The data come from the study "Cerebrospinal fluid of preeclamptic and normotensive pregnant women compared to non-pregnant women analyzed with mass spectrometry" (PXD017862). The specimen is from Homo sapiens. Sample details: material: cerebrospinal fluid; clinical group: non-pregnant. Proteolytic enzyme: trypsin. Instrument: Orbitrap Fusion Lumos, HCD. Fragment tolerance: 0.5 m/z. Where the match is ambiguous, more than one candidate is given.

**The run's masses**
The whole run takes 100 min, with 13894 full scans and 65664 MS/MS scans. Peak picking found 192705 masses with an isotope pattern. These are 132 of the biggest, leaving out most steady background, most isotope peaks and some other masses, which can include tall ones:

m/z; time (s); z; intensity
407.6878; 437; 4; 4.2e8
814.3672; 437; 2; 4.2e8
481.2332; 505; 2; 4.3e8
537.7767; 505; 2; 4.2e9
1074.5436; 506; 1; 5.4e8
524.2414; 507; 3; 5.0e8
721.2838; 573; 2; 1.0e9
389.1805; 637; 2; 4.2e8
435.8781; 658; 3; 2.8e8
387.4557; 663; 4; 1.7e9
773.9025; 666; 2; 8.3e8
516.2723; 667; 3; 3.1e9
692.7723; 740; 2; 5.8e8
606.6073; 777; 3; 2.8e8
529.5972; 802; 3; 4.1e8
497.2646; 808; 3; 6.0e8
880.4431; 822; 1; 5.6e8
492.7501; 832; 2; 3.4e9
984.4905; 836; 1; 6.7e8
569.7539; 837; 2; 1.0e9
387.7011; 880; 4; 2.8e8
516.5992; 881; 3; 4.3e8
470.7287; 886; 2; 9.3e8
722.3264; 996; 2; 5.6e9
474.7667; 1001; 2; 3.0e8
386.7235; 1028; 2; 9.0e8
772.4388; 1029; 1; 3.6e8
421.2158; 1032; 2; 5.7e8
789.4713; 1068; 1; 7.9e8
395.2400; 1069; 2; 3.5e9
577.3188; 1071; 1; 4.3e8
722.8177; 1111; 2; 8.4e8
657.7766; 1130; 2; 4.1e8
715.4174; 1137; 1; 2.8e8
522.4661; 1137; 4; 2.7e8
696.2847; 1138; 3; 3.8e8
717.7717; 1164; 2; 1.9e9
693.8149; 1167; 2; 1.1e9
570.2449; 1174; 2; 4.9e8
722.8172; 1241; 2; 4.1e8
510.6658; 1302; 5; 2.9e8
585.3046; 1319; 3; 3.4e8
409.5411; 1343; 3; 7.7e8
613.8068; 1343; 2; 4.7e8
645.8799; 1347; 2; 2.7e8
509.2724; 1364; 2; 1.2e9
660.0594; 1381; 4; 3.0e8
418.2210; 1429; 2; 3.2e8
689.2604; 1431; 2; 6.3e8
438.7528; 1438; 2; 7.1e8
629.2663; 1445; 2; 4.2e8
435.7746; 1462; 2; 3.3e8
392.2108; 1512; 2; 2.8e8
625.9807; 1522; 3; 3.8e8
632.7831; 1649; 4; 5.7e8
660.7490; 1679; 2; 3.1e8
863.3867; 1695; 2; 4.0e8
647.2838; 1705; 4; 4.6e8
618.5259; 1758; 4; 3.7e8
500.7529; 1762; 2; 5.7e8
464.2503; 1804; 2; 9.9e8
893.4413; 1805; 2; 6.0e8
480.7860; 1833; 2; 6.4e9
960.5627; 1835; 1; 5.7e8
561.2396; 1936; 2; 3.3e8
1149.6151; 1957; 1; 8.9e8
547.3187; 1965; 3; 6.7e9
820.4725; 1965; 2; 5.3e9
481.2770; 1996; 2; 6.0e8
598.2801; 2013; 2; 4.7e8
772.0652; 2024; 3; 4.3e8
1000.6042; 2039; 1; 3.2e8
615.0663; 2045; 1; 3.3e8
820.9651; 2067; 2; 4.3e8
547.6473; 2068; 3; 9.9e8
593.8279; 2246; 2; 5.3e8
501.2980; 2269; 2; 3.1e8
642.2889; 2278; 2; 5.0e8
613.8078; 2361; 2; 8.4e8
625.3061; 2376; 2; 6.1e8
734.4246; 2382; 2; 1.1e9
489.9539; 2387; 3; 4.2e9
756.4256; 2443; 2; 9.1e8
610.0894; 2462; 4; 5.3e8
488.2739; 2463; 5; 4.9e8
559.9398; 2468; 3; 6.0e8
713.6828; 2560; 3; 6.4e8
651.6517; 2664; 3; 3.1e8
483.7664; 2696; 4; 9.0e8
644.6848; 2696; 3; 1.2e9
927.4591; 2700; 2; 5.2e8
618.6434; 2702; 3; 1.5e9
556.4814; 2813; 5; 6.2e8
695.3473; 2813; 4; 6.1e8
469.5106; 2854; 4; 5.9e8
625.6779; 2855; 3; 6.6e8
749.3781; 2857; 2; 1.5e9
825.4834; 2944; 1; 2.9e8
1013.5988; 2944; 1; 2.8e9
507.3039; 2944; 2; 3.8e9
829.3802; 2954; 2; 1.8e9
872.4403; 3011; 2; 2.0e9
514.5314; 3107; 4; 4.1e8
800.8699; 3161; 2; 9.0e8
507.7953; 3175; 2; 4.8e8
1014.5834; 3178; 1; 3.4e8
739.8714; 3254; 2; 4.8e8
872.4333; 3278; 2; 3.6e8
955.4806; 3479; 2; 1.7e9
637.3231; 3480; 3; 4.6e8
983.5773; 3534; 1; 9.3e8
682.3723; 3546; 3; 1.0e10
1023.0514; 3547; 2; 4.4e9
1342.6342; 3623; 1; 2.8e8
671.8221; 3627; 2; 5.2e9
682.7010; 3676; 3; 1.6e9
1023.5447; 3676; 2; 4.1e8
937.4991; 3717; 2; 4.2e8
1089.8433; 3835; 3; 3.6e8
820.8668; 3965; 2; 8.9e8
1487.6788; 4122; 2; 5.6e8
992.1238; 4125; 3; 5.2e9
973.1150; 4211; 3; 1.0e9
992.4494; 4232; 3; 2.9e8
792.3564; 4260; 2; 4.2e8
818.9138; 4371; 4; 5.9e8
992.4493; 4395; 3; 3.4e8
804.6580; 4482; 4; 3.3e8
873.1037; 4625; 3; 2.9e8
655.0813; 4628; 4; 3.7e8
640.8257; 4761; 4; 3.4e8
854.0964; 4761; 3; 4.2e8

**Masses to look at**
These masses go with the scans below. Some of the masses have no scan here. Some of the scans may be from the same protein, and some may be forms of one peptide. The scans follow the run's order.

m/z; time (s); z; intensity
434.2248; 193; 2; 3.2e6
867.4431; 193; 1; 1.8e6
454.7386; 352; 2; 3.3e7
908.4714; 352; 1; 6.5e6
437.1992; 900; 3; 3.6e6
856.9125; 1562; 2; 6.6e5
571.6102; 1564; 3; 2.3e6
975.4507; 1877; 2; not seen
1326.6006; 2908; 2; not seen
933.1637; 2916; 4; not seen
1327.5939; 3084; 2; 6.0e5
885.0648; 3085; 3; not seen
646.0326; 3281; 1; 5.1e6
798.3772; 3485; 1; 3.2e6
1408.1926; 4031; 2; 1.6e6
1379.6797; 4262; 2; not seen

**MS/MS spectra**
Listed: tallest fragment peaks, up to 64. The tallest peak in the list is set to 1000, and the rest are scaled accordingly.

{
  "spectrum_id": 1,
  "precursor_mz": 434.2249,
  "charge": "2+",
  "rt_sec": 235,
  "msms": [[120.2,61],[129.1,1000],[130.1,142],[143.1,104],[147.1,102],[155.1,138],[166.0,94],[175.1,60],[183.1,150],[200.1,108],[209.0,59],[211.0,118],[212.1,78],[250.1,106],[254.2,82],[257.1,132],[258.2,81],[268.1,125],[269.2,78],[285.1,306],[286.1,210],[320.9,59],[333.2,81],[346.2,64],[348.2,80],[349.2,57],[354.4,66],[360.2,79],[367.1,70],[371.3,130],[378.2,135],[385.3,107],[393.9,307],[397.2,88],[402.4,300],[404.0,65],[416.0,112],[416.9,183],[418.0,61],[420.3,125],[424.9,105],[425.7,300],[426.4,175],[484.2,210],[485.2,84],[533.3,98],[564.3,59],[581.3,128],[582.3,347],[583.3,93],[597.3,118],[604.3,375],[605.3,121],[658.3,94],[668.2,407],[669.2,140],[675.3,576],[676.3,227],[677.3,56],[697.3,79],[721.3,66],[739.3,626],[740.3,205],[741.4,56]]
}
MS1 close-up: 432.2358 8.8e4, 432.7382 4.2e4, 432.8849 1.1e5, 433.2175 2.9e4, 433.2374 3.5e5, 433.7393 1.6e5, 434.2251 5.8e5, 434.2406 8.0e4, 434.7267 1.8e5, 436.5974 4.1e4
Hits:
#1 KAALSM[+15.9949]CK, very strong, 99%
Fragment matches: y1-H2O (129.1), y1 (147.1), b2-NH3 (183.1), b2 (200.1), y2 (250.1), b3-NH3 (254.2), b4-NH3 (367.1), y3 (397.2), y4 (484.2), y4 isotope (485.2), y5 (597.3), y6 (668.2), y6 isotope (669.2), y7 (739.3), y7 isotope (740.3)

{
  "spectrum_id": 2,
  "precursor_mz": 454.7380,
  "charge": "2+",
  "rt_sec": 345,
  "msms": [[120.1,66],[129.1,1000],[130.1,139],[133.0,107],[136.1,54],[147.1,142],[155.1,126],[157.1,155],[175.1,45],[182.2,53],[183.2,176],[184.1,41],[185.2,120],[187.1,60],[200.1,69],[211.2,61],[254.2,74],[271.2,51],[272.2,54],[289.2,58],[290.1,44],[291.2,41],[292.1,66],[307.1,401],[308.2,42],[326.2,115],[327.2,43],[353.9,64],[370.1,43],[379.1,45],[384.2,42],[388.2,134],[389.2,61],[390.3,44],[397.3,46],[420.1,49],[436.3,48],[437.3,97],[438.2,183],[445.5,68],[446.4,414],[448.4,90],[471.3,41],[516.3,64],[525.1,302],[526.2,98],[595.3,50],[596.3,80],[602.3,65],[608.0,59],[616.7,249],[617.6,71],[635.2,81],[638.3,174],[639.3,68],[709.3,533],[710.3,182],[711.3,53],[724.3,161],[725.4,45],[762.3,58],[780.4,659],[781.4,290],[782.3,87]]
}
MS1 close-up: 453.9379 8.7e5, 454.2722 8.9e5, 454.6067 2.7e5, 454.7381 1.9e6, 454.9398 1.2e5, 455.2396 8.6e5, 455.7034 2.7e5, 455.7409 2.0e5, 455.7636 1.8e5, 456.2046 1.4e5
Compared with scan 1, the neutral mass is about 41.03 Da heavier. Recurring here: that scan's b2 and y1. Shifted by that mass: scan 1's y3 to 438.2, y4 to 525.1, y5 to 638.3, y6 to 709.3, y7 to 780.4.
Hits:
#1 KAALSMC[+57.0215]K, very strong, 99%
Fragment matches: y1-H2O (129.1), y1 (147.1), b2-H2O (182.2), b2-NH3 (183.2), b2 (200.1), b3 (271.2), y2-H2O (289.2), y2 (307.1), b4 (384.2), y3 (438.2), b5 (471.3), y4 (525.1), y4 isotope (526.2), b6 (602.3), y5 (638.3), y5 isotope (639.3), y6 (709.3), y6 isotope (710.3), y7 (780.4), y7 isotope (781.4)

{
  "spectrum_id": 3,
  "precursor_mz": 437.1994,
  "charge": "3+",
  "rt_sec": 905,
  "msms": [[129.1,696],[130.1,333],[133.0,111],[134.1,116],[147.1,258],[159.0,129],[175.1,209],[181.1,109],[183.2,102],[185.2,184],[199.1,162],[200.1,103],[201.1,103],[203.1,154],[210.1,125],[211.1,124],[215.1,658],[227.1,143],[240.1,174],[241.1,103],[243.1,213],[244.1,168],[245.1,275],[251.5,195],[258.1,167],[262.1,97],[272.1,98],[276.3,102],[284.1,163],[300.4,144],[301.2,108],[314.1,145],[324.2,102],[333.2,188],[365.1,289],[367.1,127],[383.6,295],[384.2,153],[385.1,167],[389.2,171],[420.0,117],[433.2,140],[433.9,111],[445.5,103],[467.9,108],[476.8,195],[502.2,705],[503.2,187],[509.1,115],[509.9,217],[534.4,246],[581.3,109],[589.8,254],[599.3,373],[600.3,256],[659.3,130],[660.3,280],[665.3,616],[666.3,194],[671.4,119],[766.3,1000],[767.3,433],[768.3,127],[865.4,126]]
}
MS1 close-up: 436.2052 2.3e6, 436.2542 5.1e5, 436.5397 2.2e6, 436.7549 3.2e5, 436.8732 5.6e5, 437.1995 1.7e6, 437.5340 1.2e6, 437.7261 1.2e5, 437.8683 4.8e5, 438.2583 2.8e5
Hits:
#1 LEDSVTYHCSR, very strong, 99%
Fragment matches: y1 (175.1), y3++ (183.2), a2 (215.1), b2 (243.1), y2-NH3 (245.1), y2 (262.1), y5++ (333.2), y3 (365.1), y6++ (383.6), y7++ (433.2), y8++ (476.8), y4 (502.2), y4 isotope (503.2), y9++ (534.4), y5 (665.3), y5 isotope (666.3), y6 (766.3), y6 isotope (767.3), y7 (865.4)

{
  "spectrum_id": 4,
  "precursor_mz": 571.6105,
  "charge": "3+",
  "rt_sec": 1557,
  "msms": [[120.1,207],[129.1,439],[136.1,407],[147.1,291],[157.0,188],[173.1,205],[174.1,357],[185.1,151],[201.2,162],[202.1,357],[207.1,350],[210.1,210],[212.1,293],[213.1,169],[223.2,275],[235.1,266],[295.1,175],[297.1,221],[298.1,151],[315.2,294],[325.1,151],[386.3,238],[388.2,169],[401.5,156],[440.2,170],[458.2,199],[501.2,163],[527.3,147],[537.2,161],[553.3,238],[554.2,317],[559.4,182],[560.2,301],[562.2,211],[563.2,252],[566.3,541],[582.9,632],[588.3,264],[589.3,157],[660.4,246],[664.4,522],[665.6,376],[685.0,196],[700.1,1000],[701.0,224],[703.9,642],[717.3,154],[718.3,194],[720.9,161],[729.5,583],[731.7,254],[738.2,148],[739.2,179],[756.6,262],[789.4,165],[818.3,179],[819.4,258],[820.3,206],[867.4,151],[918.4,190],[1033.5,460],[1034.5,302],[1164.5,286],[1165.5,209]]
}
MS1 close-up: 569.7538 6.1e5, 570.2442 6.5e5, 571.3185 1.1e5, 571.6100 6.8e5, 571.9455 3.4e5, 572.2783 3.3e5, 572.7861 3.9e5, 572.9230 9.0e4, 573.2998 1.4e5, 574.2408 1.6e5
Hits:
#1 NSIAYMDEETGNLKK, very strong, 99%
Fragment matches: y1-H2O (129.1), immonium Y (136.1), y1 (147.1), a2 (174.1), b2 (202.1), b3-H2O (297.1), b3 (315.2), b4 or y7-H2O++ (386.3), y3 (388.2), b9++ (527.3), y5 (559.4), y10++ (582.9), y6 (660.4), y11++ (664.4), y12++ (700.1), y13++ (756.6), y7 (789.4), y8 (918.4), y9 (1033.5), y9 isotope (1034.5), y10 (1164.5), y10 isotope (1165.5)

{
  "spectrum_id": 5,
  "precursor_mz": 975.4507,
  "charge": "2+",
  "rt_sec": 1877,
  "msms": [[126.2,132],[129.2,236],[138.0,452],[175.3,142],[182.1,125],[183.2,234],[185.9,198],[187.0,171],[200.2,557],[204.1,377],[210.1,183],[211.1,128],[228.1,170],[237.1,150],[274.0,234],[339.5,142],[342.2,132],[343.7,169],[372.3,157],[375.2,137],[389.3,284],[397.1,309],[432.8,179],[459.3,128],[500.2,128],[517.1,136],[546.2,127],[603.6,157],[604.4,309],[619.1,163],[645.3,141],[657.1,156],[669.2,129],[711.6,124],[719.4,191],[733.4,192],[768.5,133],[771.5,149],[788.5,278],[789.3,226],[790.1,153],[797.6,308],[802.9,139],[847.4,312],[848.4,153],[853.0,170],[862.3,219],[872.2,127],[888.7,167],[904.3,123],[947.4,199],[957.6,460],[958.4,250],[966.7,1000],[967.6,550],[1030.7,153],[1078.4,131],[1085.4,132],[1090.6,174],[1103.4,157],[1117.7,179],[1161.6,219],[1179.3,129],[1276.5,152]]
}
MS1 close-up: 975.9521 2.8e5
Hits:
#1 QVEGMEDWKQDSQLQ[+0.9840]K, strong, 95%
Fragment matches: y1-H2O (129.2), a2 (200.2), b2-H2O (210.1), b2 (228.1), y3 (389.3), b4-NH3 (397.1), y4-NH3 (500.2), y5 (604.4), y6 (719.4), b7 (789.3), y13++ (797.6), y7 (847.4), y7 isotope (848.4), a8 (947.4), p-H2O++ (966.7), b9-H2O (1085.4), b9 (1103.4), y9 (1161.6), y10 (1276.5)

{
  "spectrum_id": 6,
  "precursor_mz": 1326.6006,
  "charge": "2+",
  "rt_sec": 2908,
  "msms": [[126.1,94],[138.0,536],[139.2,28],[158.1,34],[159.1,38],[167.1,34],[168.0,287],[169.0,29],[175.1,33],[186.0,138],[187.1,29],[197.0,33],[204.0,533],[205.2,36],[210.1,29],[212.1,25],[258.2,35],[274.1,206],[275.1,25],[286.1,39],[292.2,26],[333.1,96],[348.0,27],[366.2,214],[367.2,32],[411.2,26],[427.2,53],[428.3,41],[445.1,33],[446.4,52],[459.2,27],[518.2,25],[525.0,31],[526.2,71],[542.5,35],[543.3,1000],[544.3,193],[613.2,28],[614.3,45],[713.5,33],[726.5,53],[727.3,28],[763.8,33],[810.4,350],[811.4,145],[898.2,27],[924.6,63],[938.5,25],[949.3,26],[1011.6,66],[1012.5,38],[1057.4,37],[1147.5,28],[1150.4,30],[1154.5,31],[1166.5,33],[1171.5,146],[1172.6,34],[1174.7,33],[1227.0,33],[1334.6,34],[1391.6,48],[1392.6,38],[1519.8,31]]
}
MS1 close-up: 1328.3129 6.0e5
Hits:
#1 WSGQTAIC[+57.0215]DNGAGYC[+57.0215]SNPGIPIGTR, very strong, 99%
Fragment matches: y1-NH3 (158.1), y1 (175.1), y2-H2O (258.2), b2 (274.1), y3 (333.1), y4 (446.4), b4 (459.2), y5-NH3 (526.2), y5 (543.3), y5 isotope (544.3), b6-H2O (613.2), b6-NH3 (614.3), y7 (713.5), b7-H2O (726.5), y8 (810.4), y8 isotope (811.4), y9 (924.6), y10 (1011.6), y10 isotope (1012.5), y11-NH3 (1154.5), y11 (1171.5), y11 isotope (1172.6), y12 (1334.6), y13 (1391.6), y13 isotope (1392.6), y15 (1519.8)

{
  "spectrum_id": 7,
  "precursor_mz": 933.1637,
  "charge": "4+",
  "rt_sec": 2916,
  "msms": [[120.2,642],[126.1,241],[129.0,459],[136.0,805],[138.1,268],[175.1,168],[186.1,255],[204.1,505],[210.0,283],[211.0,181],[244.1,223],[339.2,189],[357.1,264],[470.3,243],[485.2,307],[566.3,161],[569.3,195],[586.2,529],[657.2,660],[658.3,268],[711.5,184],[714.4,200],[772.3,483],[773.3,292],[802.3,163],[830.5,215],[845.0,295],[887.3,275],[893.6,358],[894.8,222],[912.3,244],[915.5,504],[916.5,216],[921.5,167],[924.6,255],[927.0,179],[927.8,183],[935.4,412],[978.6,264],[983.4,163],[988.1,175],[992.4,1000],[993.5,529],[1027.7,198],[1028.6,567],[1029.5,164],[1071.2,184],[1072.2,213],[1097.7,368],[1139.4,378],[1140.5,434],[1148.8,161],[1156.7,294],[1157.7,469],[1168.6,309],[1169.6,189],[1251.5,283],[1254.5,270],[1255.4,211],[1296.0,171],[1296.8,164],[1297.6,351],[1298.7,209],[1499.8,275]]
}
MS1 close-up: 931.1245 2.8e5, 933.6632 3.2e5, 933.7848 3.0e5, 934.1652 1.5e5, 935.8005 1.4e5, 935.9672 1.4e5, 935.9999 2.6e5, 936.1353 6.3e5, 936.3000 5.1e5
Hits:
#1 GPQGHQGPAGPPGP[+15.9949]P[+15.9949]GPP[+15.9949]GPP[+15.9949]GVSGGGYDFGYDGDFYR, very weak, 25%
#2 GPQGHQGPAGPP[+15.9949]GPP[+15.9949]GP[+15.9949]PGPP[+15.9949]GVSGGGYDFGYDGDFYR, very weak, 20%
#3 GPQGHQGPAGPPGPP[+15.9949]GP[+15.9949]P[+15.9949]GPP[+15.9949]GVSGGGYDFGYDGDFYR, very weak, 10%
#4 GPQGHQGPAGPP[+15.9949]GP[+15.9949]P[+15.9949]GPPGPP[+15.9949]GVSGGGYDFGYDGDFYR, very weak, 10%
These differ only in where the modification sits.
Fragment matches (best match): immonium F (120.2), immonium Y (136.0), y1 (175.1), y3 (485.2), y5 (657.2), y5 isotope (658.3), b16++ (711.5), y6 (772.3), y6 isotope (773.3), a9 (802.3), b9 (830.5), b19++ (845.0), b10 (887.3), b20++ (893.6), y7 (935.4), b22++ (978.6), y8 (992.4), y8 isotope (993.5), y9 (1139.4), b14 (1251.5), y10 (1254.5), y10 isotope (1255.4), b29++ (1296.0)

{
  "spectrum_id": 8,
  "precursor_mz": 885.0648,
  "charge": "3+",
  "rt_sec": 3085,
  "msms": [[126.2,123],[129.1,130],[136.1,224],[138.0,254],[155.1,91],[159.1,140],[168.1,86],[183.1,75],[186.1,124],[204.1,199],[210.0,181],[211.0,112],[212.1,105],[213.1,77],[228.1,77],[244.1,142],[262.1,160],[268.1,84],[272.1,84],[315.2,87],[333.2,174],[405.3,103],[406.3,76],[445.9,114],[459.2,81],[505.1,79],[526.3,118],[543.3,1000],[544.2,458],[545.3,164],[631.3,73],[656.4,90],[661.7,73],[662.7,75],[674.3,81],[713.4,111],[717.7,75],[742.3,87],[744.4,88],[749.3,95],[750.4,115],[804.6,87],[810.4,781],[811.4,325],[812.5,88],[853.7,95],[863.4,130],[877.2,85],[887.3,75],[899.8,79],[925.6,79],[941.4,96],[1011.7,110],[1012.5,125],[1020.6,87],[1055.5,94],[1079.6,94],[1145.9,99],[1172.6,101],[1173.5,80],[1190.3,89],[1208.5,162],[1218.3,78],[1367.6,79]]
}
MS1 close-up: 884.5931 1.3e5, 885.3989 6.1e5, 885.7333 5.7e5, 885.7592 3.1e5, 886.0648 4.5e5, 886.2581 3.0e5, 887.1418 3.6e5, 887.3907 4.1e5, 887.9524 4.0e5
Compared with scan 6, the neutral mass is about 0.99 Da heavier. Shared peaks include scan 6's b4, y3, y5, y7 and y8.
Hits:
#1 WSGQTAIC[+57.0215]DNGAGYC[+57.0215]SN[+0.9840]PGIPIGTR, strong, 95%
Fragment matches: immonium Y (136.1), immonium W (159.1), y5++ (272.1), y3-H2O (315.2), y3 (333.2), b4 (459.2), y5-NH3 (526.3), y5 (543.3), y5 isotope (544.2), y6 (656.4), y7 (713.4), b7 (744.4), y8 (810.4), y8 isotope (811.4), b8-NH3 (887.3), y9 (925.6), y10 (1012.5), y11 (1172.6), b11 or y23++ (1190.3)

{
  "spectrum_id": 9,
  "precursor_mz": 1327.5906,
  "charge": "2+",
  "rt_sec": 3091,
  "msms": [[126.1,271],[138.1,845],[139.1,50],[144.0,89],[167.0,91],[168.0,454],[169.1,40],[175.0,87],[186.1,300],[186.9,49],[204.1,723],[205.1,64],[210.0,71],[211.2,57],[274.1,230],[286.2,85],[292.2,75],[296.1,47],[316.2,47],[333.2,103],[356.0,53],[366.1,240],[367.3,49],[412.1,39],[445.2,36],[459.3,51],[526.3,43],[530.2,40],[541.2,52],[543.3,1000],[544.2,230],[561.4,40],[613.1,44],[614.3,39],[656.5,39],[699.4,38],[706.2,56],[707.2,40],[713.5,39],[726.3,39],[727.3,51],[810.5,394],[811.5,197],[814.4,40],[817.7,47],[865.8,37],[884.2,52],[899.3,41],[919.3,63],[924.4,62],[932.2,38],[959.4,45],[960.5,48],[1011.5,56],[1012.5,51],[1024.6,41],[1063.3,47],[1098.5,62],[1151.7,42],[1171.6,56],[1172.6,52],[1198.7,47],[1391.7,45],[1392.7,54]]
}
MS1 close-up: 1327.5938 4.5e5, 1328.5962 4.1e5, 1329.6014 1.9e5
Hits:
#1 WSGQTAIC[+57.0215]DNGAGYC[+57.0215]SN[+0.9840]PGIPIGTR picked at isotope +1, moderate, 70%
#2 WSGQ[+0.9840]TAIC[+57.0215]DNGAGYC[+57.0215]SNPGIPIGTR picked at isotope +1, very weak, 5%
#3 WSGQTAIC[+57.0215]DN[+0.9840]GAGYC[+57.0215]SN[+0.9840]PGIPIGTR, very weak, 5%
Fragment matches (best match): y1 (175.0), b2 (274.1), y3-NH3 (316.2), y3 (333.2), y5-NH3 (526.3), y5 (543.3), y5 isotope (544.2), y6 (656.5), y7 (713.5), b7-H2O (726.3), b7-NH3 (727.3), y8 (810.5), y8 isotope (811.5), y10 (1012.5), y13 (1392.7)

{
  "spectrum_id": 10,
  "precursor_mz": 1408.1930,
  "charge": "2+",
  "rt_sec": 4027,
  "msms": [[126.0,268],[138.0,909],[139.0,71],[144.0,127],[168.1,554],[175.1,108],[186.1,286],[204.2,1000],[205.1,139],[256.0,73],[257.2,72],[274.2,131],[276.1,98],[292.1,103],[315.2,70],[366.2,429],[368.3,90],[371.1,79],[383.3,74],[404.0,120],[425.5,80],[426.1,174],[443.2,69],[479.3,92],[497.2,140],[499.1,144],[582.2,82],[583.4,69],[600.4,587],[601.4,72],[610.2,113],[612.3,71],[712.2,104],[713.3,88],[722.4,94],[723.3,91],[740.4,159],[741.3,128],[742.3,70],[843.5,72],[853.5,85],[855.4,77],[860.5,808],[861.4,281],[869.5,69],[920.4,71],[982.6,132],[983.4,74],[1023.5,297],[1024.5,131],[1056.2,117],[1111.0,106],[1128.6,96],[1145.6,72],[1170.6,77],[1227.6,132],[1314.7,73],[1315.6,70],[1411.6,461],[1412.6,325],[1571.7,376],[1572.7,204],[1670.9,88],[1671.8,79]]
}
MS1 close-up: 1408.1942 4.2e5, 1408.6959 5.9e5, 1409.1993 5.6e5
Hits:
#1 LLQEGQALEYVC[+57.0215]PSGFYPYPVQTR, very strong, 99%
Fragment matches: y1 (175.1), y2 (276.1), y5 (600.4), y5 isotope (601.4), b7-H2O (722.4), b7 (740.4), y7-NH3 (843.5), b8 (853.5), y7 (860.5), y7 isotope (861.4), b9 (982.6), b9 isotope (983.4), y8 (1023.5), y8 isotope (1024.5), b10-NH3 (1128.6), b10 (1145.6), y9 (1170.6), y10 (1227.6), y11 (1314.7), y11 isotope (1315.6), y12 (1411.6), y12 isotope (1412.6), y13 (1571.7), y13 isotope (1572.7), y14 (1670.9), y14 isotope (1671.8)

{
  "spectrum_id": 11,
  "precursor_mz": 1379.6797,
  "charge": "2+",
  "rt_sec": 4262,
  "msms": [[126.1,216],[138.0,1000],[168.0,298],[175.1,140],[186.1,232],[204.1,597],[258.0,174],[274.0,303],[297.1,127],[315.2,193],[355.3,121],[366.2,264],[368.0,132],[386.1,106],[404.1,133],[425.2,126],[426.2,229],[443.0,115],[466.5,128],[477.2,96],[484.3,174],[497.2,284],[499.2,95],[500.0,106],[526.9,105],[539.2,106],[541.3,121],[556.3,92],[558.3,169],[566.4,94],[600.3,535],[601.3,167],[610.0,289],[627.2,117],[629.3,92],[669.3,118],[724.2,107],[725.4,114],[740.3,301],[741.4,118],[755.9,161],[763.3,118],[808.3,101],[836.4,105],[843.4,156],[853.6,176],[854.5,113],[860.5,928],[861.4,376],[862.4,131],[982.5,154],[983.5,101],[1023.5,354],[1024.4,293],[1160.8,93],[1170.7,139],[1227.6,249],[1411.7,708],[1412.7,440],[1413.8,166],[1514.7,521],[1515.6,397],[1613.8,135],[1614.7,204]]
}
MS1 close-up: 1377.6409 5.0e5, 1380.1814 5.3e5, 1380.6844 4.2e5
Relative to scan 10, the neutral mass is about 57.03 Da lighter. The peaks in common include that scan's b8, b9, y1, y5, y7, y8, y9 and y12. Moved by the same mass: scan 10's y13 to 1514.7, y14 to 1613.8.
Hits:
#1 LLQEGQALEYVCPSGFYPYPVQTR, very strong, 99%
Fragment matches: y1 (175.1), b3 (355.3), y3-H2O (386.1), y3 (404.1), b4 (484.3), b5 (541.3), y5 (600.3), y5 isotope (601.3), b6 (669.3), b7 (740.3), b7 isotope (741.4), y6 (763.3), b8-NH3 (836.4), y7-NH3 (843.4), b8 (853.6), b8 isotope (854.5), y7 (860.5), y7 isotope (861.4), b9 (982.5), b9 isotope (983.5), y8 (1023.5), y8 isotope (1024.4), y9 (1170.7), y10 or b11-NH3 (1227.6), y12 (1411.7), y12 isotope (1412.7), y13 (1514.7), y13 isotope (1515.6), y14 (1613.8)

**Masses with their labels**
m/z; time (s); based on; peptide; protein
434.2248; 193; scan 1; KAALSM[+15.9949]CK; PTGDS
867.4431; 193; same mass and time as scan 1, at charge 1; KAALSM[+15.9949]CK; PTGDS
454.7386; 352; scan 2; KAALSMC[+57.0215]K; PTGDS
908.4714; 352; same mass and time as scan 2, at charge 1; KAALSMC[+57.0215]K; PTGDS
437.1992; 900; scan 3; LEDSVTYHCSR; CFB
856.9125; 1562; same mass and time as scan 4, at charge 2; NSIAYMDEETGNLKK; COL1A2
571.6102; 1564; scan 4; NSIAYMDEETGNLKK; COL1A2
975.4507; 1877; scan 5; QVEGMEDWKQDSQLQ[+0.9840]K; AZGP1
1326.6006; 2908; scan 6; WSGQTAIC[+57.0215]DNGAGYC[+57.0215]SNPGIPIGTR; CFB
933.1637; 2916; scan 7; GPQGHQGPAGPPGP[+15.9949]P[+15.9949]GPP[+15.9949]GPP[+15.9949]GVSGGGYDFGYDGDFYR (only a guess); COL1A2, if the peptide is right
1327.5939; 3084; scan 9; WSGQTAIC[+57.0215]DNGAGYC[+57.0215]SN[+0.9840]PGIPIGTR picked at isotope +1 (modification uncertain); CFB
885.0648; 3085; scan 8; WSGQTAIC[+57.0215]DNGAGYC[+57.0215]SN[+0.9840]PGIPIGTR; CFB
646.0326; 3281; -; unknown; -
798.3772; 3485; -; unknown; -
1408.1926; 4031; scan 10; LLQEGQALEYVC[+57.0215]PSGFYPYPVQTR; CFB
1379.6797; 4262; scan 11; LLQEGQALEYVCPSGFYPYPVQTR; CFB

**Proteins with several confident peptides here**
- Scans 3, 6, 8, 9, 10 and 11: 3 peptides of Complement factor B (CFB, P00751). These scans cover residues 51-74, 151-175 and 183-193 of its 764 residues.